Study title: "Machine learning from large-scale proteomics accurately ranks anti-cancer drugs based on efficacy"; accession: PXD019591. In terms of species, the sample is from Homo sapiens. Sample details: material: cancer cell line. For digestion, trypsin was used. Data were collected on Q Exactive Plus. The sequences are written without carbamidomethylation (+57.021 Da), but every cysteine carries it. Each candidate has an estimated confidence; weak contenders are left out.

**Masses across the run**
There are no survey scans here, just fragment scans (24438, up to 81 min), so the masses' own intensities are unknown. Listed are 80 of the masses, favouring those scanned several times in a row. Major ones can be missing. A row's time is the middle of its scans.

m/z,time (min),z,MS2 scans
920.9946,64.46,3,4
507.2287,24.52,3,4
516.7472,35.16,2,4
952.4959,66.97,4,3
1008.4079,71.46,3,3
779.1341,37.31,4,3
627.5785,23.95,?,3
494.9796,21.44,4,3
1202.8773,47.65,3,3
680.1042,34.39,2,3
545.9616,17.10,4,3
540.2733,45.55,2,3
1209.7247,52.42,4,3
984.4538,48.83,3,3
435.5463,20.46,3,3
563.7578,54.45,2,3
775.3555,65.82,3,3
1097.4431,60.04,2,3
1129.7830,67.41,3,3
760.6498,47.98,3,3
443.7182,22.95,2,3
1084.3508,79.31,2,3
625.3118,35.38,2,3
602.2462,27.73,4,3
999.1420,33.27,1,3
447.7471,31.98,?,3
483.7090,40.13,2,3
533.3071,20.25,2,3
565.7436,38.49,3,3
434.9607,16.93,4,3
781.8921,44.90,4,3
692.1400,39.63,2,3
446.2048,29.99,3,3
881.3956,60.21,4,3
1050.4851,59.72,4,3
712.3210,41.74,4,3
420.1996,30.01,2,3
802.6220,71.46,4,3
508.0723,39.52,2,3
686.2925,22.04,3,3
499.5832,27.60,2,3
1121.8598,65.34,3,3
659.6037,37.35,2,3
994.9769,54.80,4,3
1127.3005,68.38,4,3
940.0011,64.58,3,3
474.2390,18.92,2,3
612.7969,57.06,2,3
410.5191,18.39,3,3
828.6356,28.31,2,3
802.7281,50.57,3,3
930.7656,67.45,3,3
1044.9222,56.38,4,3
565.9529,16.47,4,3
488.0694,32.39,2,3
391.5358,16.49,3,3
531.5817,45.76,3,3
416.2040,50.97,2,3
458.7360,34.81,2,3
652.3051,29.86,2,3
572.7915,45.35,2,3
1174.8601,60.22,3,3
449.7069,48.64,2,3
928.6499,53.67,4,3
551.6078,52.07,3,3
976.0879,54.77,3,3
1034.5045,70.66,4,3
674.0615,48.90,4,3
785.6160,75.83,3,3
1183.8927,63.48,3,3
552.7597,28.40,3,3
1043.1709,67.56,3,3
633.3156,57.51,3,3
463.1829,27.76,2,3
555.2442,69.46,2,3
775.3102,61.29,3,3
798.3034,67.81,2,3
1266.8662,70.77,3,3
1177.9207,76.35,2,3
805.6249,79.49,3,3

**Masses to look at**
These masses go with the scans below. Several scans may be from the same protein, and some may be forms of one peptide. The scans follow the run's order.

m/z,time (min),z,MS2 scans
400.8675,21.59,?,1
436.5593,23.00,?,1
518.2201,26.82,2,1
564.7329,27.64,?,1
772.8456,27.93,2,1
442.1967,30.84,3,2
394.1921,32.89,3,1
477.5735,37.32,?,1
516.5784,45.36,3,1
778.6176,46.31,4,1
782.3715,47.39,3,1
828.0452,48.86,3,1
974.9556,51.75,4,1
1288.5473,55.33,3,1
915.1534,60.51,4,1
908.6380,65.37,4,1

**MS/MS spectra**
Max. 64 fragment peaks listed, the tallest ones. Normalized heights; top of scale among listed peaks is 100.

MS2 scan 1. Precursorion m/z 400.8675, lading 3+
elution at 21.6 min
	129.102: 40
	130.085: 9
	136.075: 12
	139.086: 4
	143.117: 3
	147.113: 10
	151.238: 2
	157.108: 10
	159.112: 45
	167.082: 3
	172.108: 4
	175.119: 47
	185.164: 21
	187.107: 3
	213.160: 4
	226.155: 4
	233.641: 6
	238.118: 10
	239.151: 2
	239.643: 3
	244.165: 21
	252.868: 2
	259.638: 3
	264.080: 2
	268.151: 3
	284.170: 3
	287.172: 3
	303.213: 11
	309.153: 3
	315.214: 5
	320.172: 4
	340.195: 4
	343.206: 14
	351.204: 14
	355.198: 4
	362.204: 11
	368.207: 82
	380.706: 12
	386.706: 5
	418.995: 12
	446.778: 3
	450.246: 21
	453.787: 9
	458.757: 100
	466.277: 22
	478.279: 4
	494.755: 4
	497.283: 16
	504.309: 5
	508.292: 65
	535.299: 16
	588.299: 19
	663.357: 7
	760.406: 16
Peptide: SVRPGAS[Phospho]YKR
Certainty: 99%
From: Periphilin-1 (PPHLN1, Q8NEY8)
Fragment assignments: 136.075 = Y immonium | 157.108 = y1-H2O | 159.112 = a2 | 172.108 = b3++ | 175.119 = y1 | 187.107 = b2 | 233.641 = y3++ | 268.151 = y4-H3PO4++ | 303.213 = y2 | 315.214 = a3 | 343.206 = b3 | 368.207 = p-H3PO4+++ | 380.706 = y7-H3PO4++ | 458.757 = y8-H3PO4++ | 466.277 = y3 | 497.283 = b5 | 508.292 = y9-H3PO4++ | 535.299 = y4-H3PO4 | 663.357 = y6-H3PO4 | 760.406 = y7-H3PO4

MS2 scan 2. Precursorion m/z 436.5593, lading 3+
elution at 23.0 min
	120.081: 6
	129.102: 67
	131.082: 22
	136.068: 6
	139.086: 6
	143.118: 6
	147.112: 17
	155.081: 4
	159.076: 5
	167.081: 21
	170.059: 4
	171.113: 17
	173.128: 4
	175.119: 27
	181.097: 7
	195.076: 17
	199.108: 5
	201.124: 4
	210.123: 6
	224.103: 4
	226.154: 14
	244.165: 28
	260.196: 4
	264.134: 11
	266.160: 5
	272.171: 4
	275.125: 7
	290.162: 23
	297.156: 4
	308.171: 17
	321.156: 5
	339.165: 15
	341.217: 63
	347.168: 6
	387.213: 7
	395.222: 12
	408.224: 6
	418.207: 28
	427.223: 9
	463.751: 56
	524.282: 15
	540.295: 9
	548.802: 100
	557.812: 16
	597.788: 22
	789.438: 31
Peptide: IGIHHKNS[Phospho]PPK
Certainty: 99%
From: Angiogenic factor with G patch and FHA domains 1 (AGGF1, Q8N302)
Fragment assignments: 129.102 = y1-H2O | 143.118 = a2 | 147.112 = y1 | 171.113 = b2 | 226.154 = y2-H2O | 244.165 = y2 | 266.160 = internal HK | 275.125 = internal HH | 308.171 = internal GIH | 341.217 = y3 | 395.222 = y7-H3PO4++ | 463.751 = y8-H3PO4++ | 524.282 = y5-H3PO4 | 548.802 = y10-H3PO4++ | 597.788 = y10++ | 789.438 = y7-H3PO4

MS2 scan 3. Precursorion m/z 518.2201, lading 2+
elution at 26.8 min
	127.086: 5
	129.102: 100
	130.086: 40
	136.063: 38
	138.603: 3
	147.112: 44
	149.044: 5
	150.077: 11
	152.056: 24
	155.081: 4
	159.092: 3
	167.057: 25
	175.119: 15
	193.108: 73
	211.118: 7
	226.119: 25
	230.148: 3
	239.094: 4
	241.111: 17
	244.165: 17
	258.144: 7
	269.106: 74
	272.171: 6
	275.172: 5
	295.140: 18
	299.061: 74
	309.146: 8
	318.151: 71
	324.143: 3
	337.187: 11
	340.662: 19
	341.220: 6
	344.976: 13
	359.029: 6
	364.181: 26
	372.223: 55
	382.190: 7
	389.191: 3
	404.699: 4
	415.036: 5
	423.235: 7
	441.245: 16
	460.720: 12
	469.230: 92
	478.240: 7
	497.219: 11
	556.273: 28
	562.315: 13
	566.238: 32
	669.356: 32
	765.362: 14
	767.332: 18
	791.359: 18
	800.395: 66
Peptide: HMLDS[Phospho]PQK
Certainty: 99%
From: SMC5-SMC6 complex localization factor protein 2 (SLF2, Q8IX21)
Fragment assignments: 129.102 = y1-H2O | 130.086 = y1-NH3 | 147.112 = y1 | 226.119 = internal PQ | 241.111 = a2 | 258.144 = y2-NH3 | 269.106 = b2 | 275.172 = y2 | 364.181 = b3-H2O | 372.223 = y3 | 382.190 = b3 | 441.245 = y4-H3PO4 | 469.230 = p-H3PO4++ | 497.219 = b4 | 556.273 = y5-H3PO4 | 566.238 = b5-H3PO4 | 669.356 = y6-H3PO4 | 767.332 = y6 | 800.395 = y7-H3PO4

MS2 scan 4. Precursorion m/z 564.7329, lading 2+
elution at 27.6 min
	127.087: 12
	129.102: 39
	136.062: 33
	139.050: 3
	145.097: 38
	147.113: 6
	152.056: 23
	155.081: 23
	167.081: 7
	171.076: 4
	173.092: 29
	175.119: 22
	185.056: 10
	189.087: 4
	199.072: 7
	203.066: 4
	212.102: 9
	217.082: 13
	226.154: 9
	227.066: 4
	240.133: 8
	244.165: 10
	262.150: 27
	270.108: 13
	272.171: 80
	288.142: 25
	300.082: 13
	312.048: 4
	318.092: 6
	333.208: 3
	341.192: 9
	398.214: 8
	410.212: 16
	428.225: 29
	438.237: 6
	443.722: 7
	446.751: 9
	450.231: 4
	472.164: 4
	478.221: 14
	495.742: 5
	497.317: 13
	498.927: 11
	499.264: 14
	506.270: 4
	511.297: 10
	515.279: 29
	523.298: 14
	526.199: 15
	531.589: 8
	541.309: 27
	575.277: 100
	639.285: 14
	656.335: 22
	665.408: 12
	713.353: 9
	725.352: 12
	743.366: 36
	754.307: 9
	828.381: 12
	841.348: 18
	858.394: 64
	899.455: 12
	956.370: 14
Peptide: ATDSDLSS[Phospho]PR
Certainty: 98%
From: BUD13 homolog (BUD13, Q9BRD0)
Fragment assignments: 145.097 = a2 | 155.081 = b2-H2O | 173.092 = b2 | 175.119 = y1 | 185.056 = internal DS-H2O | 189.087 = internal TD-CO | 199.072 = internal TD-H2O | 203.066 = internal DS | 217.082 = internal TD | 270.108 = b3-H2O | 272.171 = y2 | 300.082 = internal DSD-H2O | 318.092 = internal DSD | 341.192 = y3-H3PO4 | 428.225 = y4-H3PO4 | 472.164 = b5-H2O | 526.199 = y4 | 541.309 = y5-H3PO4 | 639.285 = y5 | 656.335 = y6-H3PO4 | 743.366 = y7-H3PO4 | 754.307 = y6 | 841.348 = y7 | 858.394 = y8-H3PO4 | 956.370 = y8

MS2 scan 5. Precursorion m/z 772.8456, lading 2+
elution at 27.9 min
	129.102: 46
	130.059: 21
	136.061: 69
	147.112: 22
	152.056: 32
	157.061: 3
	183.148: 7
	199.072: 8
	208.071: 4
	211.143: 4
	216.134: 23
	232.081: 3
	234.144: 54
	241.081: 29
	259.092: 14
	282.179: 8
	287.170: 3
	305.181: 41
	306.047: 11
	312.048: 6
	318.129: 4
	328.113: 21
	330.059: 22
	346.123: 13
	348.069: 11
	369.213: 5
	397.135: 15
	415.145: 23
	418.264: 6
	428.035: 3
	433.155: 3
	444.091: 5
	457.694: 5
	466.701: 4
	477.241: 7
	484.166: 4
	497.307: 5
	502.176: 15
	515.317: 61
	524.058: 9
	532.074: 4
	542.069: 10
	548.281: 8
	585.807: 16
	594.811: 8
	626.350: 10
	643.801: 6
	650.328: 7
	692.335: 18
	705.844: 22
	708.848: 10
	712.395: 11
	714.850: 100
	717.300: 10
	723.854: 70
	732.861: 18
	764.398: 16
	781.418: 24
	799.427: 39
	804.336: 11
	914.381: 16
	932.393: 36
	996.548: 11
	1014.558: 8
Peptide: [Acetyl]-SESSSKSS[Phospho]QPLASK
Certainty: 75%
Lower-ranked matches: [Acetyl]-SESSSKS[Phospho]SQPLASK - 20%
The doubt is over which residue is modified.
From: High mobility group protein HMG-I/HMG-Y (HMGA1, P17096)
Fragment assignments (top candidate): 129.102 = y1-H2O | 147.112 = y1 | 183.148 = internal PL-CO | 211.143 = internal PL | 216.134 = y2-H2O | 234.144 = y2 | 241.081 = b2-H2O | 259.092 = b2 | 282.179 = internal PLA | 287.170 = y3-H2O | 305.181 = y3 | 318.129 = a3 | 328.113 = b3-H2O | 346.123 = b3 | 369.213 = internal PLAS | 415.145 = b4-H2O | 418.264 = y4 | 433.155 = b4 | 466.701 = b9-H3PO4++ | 497.307 = y5-H2O | 502.176 = b5-H2O | 515.317 = y5 | 594.811 = y12-H3PO4++ | 626.350 = y6-NH3 | 643.801 = y12++ | 712.395 = y7-H3PO4 | 717.300 = b7-H2O | 723.854 = p-H3PO4++ | 799.427 = y8-H3PO4 | 804.336 = b8-H3PO4 | 932.393 = b9-H3PO4 | 1014.558 = y10-H3PO4

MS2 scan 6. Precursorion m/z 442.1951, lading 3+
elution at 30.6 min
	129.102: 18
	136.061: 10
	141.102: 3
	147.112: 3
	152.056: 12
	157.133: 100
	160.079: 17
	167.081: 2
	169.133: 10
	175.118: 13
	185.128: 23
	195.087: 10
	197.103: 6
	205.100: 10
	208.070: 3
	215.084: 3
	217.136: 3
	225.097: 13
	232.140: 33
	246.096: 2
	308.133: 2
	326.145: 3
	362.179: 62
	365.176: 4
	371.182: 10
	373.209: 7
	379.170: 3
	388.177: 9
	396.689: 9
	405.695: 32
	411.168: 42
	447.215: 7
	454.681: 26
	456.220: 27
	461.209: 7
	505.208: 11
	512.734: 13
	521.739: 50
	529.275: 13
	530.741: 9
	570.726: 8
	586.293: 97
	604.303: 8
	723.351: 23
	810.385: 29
Peptide: ALMTSHGS[Phospho]VEGR
Certainty: 99%
From: Protein ECT2 (ECT2, Q9H8V3)
Fragment assignments: 157.133 = a2 | 175.118 = y1 | 185.128 = b2 | 195.087 = internal HG | 197.103 = internal SH-CO | 225.097 = internal SH | 232.140 = y2 | 308.133 = internal TSH-H2O | 326.145 = internal TSH | 362.179 = y7-H3PO4++ | 405.695 = y8-H3PO4++ | 411.168 = y7++ | 454.681 = y8++ | 456.220 = y9-H3PO4++ | 505.208 = y9++ | 521.739 = y10-H3PO4++ | 529.275 = y5-H3PO4 | 570.726 = y10++ | 586.293 = y6-H3PO4 | 723.351 = y7-H3PO4 | 810.385 = y8-H3PO4

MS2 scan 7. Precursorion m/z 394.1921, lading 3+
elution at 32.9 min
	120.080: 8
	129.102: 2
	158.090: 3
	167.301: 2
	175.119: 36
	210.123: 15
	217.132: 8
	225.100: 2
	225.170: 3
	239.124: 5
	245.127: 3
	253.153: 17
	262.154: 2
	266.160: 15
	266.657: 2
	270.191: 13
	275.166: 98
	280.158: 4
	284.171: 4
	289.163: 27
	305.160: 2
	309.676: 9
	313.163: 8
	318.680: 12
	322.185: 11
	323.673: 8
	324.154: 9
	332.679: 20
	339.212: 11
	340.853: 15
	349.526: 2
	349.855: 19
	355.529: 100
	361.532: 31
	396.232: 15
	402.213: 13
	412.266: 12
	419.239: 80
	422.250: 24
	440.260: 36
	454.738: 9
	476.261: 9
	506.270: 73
Peptide: RLS[Phospho]THSPFR
Certainty: 65%
Lower-ranked matches: RLST[Phospho]HSPFR - 30%
The doubt is over which residue is modified.
From: Protein 4.1 (EPB41, P11171)
Fragment assignments (top candidate): 120.080 = F immonium | 158.090 = y1-NH3 | 175.119 = y1 | 210.123 = y3++ | 245.127 = y4-NH3++ | 270.191 = b2 | 289.163 = b5-H3PO4++ | 305.160 = y2-NH3 | 313.163 = y5-H2O++ | 322.185 = y2 | 332.679 = b6-H3PO4++ | 339.212 = b3-H3PO4 | 361.532 = p-H3PO4+++ | 402.213 = y3-NH3 | 419.239 = y3 | 440.260 = b4-H3PO4 | 454.738 = b8-H3PO4++ | 506.270 = y4

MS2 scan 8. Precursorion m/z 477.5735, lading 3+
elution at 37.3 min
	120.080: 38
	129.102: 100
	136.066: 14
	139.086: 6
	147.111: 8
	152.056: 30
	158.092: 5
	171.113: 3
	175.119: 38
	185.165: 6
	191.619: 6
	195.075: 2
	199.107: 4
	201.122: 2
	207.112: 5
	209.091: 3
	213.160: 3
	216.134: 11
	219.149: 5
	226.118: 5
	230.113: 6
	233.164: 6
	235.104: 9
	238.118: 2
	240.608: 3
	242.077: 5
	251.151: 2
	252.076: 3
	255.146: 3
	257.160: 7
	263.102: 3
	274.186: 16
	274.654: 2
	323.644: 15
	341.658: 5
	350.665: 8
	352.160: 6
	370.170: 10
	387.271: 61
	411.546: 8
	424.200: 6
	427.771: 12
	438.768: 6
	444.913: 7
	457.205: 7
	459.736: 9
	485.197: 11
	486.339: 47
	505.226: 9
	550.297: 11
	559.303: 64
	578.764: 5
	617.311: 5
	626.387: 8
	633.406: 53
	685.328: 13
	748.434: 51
Peptide: SKGS[Phospho]DKDFVIVR
Certainty: 99%
From: S-phase kinase-associated protein 2 (SKP2, Q13309)
Fragment assignments: 120.080 = F immonium | 158.092 = y1-NH3 | 175.119 = y1 | 185.165 = internal VI-CO | 199.107 = b2-NH3 | 213.160 = internal VI | 216.134 = b2 | 255.146 = b3-H2O | 257.160 = y2-NH3 | 263.102 = internal DF | 274.186 = y2 | 350.665 = b7-H3PO4++ | 387.271 = y3 | 424.200 = b8-H3PO4++ | 438.768 = y7++ | 444.913 = p-H3PO4+++ | 457.205 = b5-H3PO4 | 486.339 = y4 | 559.303 = y10-H3PO4++ | 633.406 = y5 | 748.434 = y6

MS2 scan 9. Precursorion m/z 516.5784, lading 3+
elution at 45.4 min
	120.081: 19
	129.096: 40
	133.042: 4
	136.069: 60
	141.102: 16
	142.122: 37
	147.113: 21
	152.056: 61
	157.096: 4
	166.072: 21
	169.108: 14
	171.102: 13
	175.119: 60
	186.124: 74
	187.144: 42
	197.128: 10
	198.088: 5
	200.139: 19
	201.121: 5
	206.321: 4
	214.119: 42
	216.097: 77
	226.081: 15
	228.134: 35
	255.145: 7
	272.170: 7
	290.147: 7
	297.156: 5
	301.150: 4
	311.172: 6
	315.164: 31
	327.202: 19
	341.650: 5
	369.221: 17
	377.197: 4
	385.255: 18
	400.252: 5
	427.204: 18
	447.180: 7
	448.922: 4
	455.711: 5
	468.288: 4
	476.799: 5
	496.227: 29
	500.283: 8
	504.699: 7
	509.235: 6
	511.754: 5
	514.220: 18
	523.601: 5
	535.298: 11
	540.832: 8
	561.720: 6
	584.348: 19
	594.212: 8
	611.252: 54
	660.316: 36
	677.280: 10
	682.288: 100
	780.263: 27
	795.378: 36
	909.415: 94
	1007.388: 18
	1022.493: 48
Peptide: ITNVINLADS[Phospho]HDR
Certainty: 99%
From: Transformation/transcription domain-associated protein (TRRAP, Q9Y4A5)
Fragment assignments: 175.119 = y1 | 186.124 = internal NV-CO | 187.144 = a2 | 197.128 = b2-H2O | 198.088 = internal TN-H2O | 200.139 = internal IN-CO | 214.119 = internal NV | 216.097 = internal TN | 228.134 = internal IN | 290.147 = y2 | 297.156 = internal TNV-H2O | 311.172 = b3-H2O | 315.164 = internal TNV | 327.202 = internal NVI | 341.650 = y6-H3PO4++ | 427.204 = y3 | 447.180 = y7++ | 496.227 = y4-H3PO4 | 511.754 = y9-H3PO4++ | 594.212 = y4 | 611.252 = y5-H3PO4 | 682.288 = y6-H3PO4 | 780.263 = y6 | 795.378 = y7-H3PO4 | 909.415 = y8-H3PO4 | 1007.388 = y8 | 1022.493 = y9-H3PO4

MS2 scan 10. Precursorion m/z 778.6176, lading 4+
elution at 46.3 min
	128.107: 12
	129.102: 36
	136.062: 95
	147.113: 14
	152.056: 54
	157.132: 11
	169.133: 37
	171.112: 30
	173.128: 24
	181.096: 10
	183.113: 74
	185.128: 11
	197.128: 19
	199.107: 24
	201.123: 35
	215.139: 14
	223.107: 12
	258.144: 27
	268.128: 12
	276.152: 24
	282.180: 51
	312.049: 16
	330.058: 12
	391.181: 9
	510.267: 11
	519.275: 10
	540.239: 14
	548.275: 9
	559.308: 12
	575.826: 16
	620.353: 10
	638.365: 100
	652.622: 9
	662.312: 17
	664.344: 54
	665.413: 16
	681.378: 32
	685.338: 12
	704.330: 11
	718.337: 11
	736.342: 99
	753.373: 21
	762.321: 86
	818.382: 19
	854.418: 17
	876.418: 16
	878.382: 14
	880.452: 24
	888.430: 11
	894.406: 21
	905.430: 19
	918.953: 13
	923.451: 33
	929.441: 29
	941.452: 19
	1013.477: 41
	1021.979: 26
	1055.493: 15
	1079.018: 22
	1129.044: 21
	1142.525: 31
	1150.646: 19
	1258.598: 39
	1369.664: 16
Peptide: VTVPTSGNTIES[Phospho]PLHENISNSTSFKDEK
Certainty: 90%
From: Angiogenic factor with G patch and FHA domains 1 (AGGF1, Q8N302)
Fragment assignments: 129.102 = y1-H2O | 147.113 = y1 | 173.128 = a2 | 183.113 = b2-H2O | 201.123 = b2 | 258.144 = y2-H2O | 276.152 = y2 | 282.180 = b3-H2O | 391.181 = y3 | 519.275 = y4 | 685.338 = y12++ | 736.342 = y6-NH3 | 753.373 = y6 | 818.382 = y14++ | 854.418 = y7 | 923.451 = y16++ | 941.452 = y8 | 1055.493 = y9 | 1079.018 = y19-H3PO4++ | 1142.525 = y10 | 1258.598 = y23-H3PO4++ | 1369.664 = y12

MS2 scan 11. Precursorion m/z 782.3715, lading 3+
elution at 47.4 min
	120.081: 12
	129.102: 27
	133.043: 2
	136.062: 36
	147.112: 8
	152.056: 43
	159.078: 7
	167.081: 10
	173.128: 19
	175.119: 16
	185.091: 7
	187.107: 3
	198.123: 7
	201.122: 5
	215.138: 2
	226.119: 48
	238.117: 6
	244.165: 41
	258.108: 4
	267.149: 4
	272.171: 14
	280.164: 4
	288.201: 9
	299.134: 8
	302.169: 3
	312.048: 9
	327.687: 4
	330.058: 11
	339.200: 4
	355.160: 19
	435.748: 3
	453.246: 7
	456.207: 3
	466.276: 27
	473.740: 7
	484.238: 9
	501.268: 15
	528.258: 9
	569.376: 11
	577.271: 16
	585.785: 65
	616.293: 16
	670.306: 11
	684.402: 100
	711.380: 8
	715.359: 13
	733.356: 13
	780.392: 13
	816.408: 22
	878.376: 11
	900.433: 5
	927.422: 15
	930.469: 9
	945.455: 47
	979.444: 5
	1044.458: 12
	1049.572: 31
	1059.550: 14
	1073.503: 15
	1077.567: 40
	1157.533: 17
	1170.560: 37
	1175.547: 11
Peptide: ASAS[Phospho]PDRIPSLPQETVDQEPK
Certainty: 95%
From: Polycomb group protein ASXL1 (ASXL1, Q8IXJ9)
Fragment assignments: 129.102 = y1-H2O | 147.112 = y1 | 159.078 = b2 | 167.081 = internal PS-H2O | 173.128 = internal SL-CO | 185.091 = internal PS | 187.107 = y3++ | 198.123 = internal PQ-CO | 201.122 = internal SL | 226.119 = internal PQ | 244.165 = y2 | 258.108 = internal QE | 299.134 = b4-H3PO4 | 339.200 = internal LPQ | 355.160 = internal PQE | 456.207 = internal PQET | 484.238 = y4-NH3 | 501.268 = y4 | 528.258 = y9-H2O++ | 577.271 = y10-NH3++ | 585.785 = y10++ | 616.293 = y5 | 670.306 = internal PQETVD | 715.359 = y6 | 780.392 = b8-H3PO4 | 816.408 = y7 | 878.376 = b8 | 945.455 = y8 | 1044.458 = b10-H2O | 1073.503 = y9 | 1077.567 = b11-H3PO4 | 1157.533 = b11-H2O | 1170.560 = y10 | 1175.547 = b11

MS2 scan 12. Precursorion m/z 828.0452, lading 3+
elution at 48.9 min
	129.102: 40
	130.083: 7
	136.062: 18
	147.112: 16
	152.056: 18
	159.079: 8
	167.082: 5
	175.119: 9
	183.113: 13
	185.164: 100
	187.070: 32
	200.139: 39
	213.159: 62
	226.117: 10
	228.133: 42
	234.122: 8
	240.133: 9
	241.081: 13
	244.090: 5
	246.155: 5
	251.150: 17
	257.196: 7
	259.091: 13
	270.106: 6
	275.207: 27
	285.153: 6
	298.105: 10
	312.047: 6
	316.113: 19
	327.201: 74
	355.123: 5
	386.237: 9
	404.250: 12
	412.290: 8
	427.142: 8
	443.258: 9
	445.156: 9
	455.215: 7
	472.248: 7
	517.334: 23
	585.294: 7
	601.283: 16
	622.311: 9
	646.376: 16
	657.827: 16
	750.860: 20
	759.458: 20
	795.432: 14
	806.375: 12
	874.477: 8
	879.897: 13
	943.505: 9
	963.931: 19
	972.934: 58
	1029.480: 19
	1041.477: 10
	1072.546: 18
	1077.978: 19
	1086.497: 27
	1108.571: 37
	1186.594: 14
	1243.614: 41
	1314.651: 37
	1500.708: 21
Peptide: not identified

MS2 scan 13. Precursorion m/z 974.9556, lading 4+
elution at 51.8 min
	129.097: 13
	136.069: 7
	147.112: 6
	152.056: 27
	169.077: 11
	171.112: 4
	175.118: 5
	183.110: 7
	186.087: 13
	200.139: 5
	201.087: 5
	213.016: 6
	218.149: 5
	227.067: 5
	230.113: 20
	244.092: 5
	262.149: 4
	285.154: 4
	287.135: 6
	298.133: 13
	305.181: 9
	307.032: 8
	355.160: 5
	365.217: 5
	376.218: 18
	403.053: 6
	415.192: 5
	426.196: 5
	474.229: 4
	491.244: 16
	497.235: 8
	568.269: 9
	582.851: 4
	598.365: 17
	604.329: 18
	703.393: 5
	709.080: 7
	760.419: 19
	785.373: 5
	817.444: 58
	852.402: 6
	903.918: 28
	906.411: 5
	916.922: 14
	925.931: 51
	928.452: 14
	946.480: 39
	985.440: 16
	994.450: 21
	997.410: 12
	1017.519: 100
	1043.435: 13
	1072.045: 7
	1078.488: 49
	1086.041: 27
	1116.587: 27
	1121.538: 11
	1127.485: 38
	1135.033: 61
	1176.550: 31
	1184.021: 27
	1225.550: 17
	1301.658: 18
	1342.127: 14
Peptide: S[Phospho]LDGAAAVDSADRS[Phospho]PRPTSAPAITQGQVAEGGVLDASAK
Certainty: 60%
Lower-ranked matches: S[Phospho]LDGAAAVDS[Phospho]ADRSPRPTSAPAITQGQVAEGGVLDASAK - 15%; S[Phospho]LDGAAAVDSADRSPRPT[Phospho]SAPAITQGQVAEGGVLDASAK - 5%; S[Phospho]LDGAAAVDSADRSPRPTS[Phospho]APAITQGQVAEGGVLDASAK - 5%
The doubt is over which residue is modified.
From: Protein 4.1 (EPB41, P11171)
Fragment assignments (top candidate): 147.112 = y1 | 171.112 = internal AV | 183.110 = b2-H3PO4 | 186.087 = internal QG | 200.139 = y2-H2O | 201.087 = internal AE | 218.149 = y2 | 230.113 = internal TQ | 244.092 = internal DGA | 285.154 = internal GQV | 287.135 = internal TQG | 305.181 = y3 | 355.160 = b4-H3PO4 | 376.218 = y4 | 415.192 = internal TQGQ | 426.196 = b5-H3PO4 | 491.244 = y5 | 497.235 = b6-H3PO4 | 568.269 = b7-H3PO4 | 604.329 = y6 | 703.393 = y7 | 760.419 = y8 | 817.444 = y9 | 946.480 = y10 | 994.450 = b20-H3PO4++ | 1017.519 = y11 | 1043.435 = b20++ | 1078.488 = b22-H3PO4++ | 1116.587 = y12 | 1127.485 = b22++ | 1135.033 = b23-H3PO4++ | 1184.021 = b23++ | 1225.550 = b24-H2O++ | 1301.658 = y14 | 1342.127 = b27-H3PO4++

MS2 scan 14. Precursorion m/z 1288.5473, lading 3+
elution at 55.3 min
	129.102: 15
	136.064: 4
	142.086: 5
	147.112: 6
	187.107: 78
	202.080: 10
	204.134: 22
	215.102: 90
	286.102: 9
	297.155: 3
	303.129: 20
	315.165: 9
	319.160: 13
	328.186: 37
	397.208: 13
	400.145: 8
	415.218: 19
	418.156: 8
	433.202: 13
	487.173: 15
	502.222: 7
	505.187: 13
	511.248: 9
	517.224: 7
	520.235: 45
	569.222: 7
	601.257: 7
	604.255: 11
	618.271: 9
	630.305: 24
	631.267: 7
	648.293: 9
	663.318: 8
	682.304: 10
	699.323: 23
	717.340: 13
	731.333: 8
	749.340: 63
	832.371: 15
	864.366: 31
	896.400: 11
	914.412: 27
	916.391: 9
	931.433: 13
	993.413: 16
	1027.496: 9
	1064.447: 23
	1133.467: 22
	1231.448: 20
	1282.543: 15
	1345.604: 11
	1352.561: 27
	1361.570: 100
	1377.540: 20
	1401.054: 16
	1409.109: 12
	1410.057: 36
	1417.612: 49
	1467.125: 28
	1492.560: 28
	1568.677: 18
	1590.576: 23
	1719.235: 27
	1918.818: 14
Peptide: DVISNTSDVIGTCEAADVAQKVDEDS[Phospho]AEDTQSNDGK
Certainty: 99%
From: STE20-like serine/threonine-protein kinase (SLK, Q9H2G2)
Fragment assignments: 129.102 = y1-H2O | 147.112 = y1 | 187.107 = a2 | 202.080 = internal SN | 204.134 = y2 | 215.102 = b2 | 297.155 = internal ISN-H2O | 303.129 = internal SNT | 315.165 = internal ISN | 319.160 = y3 | 328.186 = b3 | 397.208 = b4-H2O | 415.218 = b4 | 418.156 = internal NTSD | 433.202 = y4 | 502.222 = y5-H2O | 511.248 = b5-H2O | 520.235 = y5 | 630.305 = b6 | 631.267 = y6-NH3 | 648.293 = y6 | 699.323 = b7-H2O | 717.340 = b7 | 731.333 = y7-H2O | 749.340 = y7 | 832.371 = b8 | 864.366 = y8 | 914.412 = b9-NH3 | 931.433 = b9 | 993.413 = y9 | 1027.496 = b10-NH3 | 1064.447 = y10 | 1133.467 = y11-H3PO4 | 1231.448 = y11 | 1282.543 = p-H2O+++ | 1345.604 = b13-NH3 | 1361.570 = y26-H3PO4++ | 1377.540 = y13-H3PO4 | 1492.560 = y14-H3PO4 | 1568.677 = y30-H3PO4++ | 1918.818 = y18-H3PO4

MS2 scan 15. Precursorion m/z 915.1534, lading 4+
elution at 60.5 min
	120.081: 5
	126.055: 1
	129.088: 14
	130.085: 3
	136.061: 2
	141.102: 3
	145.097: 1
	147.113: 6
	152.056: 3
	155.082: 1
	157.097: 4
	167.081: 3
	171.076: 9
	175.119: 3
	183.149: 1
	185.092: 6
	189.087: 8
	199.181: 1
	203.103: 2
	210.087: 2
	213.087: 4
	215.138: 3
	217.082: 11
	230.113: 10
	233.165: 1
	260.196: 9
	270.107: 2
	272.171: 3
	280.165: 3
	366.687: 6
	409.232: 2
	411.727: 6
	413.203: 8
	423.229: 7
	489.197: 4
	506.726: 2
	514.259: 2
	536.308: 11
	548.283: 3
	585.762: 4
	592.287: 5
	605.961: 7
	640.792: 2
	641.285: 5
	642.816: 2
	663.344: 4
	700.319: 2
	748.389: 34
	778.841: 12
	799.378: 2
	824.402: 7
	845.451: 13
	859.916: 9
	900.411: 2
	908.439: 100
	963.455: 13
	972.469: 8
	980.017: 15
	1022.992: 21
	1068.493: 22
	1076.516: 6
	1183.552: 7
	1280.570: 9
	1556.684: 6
Peptide: TDPSLDLHS[Phospho]LSS[Phospho]AETQPAQEELREDPDFEIK
Certainty: 20%
Lower-ranked matches: TDPSLDLHS[Phospho]LS[Phospho]SAETQPAQEELREDPDFEIK - 15%; TDPSLDLHSLS[Phospho]S[Phospho]AETQPAQEELREDPDFEIK - 15%; TDPS[Phospho]LDLHSLS[Phospho]SAETQPAQEELREDPDFEIK - 10%
The doubt is over which residue is modified.
From: Protein 4.1 (EPB41, P11171), if the peptide is right
Fragment assignments (top candidate): 120.081 = F immonium | 130.085 = y1-NH3 | 147.113 = y1 | 157.097 = internal PS-CO | 167.081 = internal PS-H2O | 185.092 = internal PS | 189.087 = a2 | 213.087 = internal DP | 217.082 = b2 | 230.113 = internal TQ | 260.196 = y2 | 413.203 = internal DPSL | 489.197 = internal PDFE | 514.259 = internal LRED | 536.308 = y4 | 605.961 = y15+++ | 663.344 = internal PSLDLH | 748.389 = y6 | 824.402 = y13++ | 859.916 = y14++ | 908.439 = y15++ | 963.455 = y16-H2O++ | 972.469 = y16++ | 1022.992 = y17++

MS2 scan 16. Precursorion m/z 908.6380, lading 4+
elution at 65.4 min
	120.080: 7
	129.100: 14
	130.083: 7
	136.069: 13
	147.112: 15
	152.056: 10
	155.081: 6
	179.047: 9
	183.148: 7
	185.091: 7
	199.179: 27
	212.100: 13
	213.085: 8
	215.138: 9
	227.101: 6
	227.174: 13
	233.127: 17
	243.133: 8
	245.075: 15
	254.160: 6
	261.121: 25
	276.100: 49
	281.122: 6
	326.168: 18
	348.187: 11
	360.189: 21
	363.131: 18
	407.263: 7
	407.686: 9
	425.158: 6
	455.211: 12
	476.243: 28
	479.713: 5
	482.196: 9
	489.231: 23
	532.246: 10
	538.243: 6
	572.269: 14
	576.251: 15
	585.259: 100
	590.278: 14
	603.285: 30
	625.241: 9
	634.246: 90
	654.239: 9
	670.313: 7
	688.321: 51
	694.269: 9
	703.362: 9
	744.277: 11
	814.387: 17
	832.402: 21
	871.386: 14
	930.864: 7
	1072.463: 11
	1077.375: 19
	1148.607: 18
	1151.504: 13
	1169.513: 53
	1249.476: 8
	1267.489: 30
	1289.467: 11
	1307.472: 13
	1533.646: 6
Peptide: LIPLDEECSMDETPYVETLEPGGSGGS[Phospho]PDGAGGSK
Certainty: 90%
From: Serine/threonine-protein phosphatase 1 regulatory subunit 10 (PPP1R10, Q96QC0)
Fragment assignments: 129.100 = y1-H2O | 147.112 = y1 | 155.081 = internal PG | 185.091 = internal PD-CO | 199.179 = a2 | 212.100 = internal PGG | 213.085 = internal PD | 215.138 = internal TL | 227.101 = internal EP | 227.174 = b2 | 233.127 = internal PY-CO | 243.133 = internal LE | 245.075 = internal DE | 261.121 = internal PY | 326.168 = internal PLD | 348.187 = y4 | 360.189 = internal PYV | 407.686 = y10-H3PO4++ | 455.211 = internal PLDE | 476.243 = y6 | 479.713 = y12-H3PO4++ | 489.231 = internal PYVE | 585.259 = y15-H3PO4++ | 590.278 = internal PYVET | 625.241 = y15-H2O++ | 634.246 = y15++ | 670.313 = y8-H2O | 688.321 = y8 | 703.362 = internal PYVETL | 871.386 = y11-H3PO4 | 1072.463 = y14-H3PO4 | 1169.513 = y15-H3PO4 | 1249.476 = y15-H2O | 1267.489 = y15 | 1533.646 = b13

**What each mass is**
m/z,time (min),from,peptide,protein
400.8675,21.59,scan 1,SVRPGAS[Phospho]YKR,PPHLN1
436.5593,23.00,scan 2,IGIHHKNS[Phospho]PPK,AGGF1
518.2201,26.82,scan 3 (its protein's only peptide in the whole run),HMLDS[Phospho]PQK,SLF2 (rests on one peptide)
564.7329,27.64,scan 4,ATDSDLSS[Phospho]PR,BUD13
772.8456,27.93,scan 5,[Acetyl]-SESSSKSS[Phospho]QPLASK (site uncertain),HMGA1
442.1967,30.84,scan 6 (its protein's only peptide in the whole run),ALMTSHGS[Phospho]VEGR,ECT2 (rests on one peptide)
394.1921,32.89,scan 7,RLS[Phospho]THSPFR (site uncertain),EPB41
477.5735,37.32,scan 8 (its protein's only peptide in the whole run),SKGS[Phospho]DKDFVIVR,SKP2 (rests on one peptide)
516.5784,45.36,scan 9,ITNVINLADS[Phospho]HDR,TRRAP
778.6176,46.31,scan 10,VTVPTSGNTIES[Phospho]PLHENISNSTSFKDEK,AGGF1
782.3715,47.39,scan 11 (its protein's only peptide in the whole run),ASAS[Phospho]PDRIPSLPQETVDQEPK,ASXL1 (rests on one peptide)
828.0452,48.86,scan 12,no label,-
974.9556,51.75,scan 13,S[Phospho]LDGAAAVDSADRS[Phospho]PRPTSAPAITQGQVAEGGVLDASAK (site uncertain),EPB41
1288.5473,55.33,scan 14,DVISNTSDVIGTCEAADVAQKVDEDS[Phospho]AEDTQSNDGK,SLK
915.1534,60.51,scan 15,TDPSLDLHS[Phospho]LSS[Phospho]AETQPAQEELREDPDFEIK (only a guess),"EPB41, if the peptide is right"
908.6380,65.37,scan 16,LIPLDEECSMDETPYVETLEPGGSGGS[Phospho]PDGAGGSK,PPP1R10

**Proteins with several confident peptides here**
- Scans 2 and 10: 2 peptides of Angiogenic factor with G patch and FHA domains 1 (AGGF1, Q8N302). These scans cover residues 322-360 of its 714 residues.
- Scans 7 and 13: 2 peptides of Protein 4.1 (EPB41, P11171). These scans cover residues 542-580 and 707-715 of its 864 residues. Scan 15 may belong here too.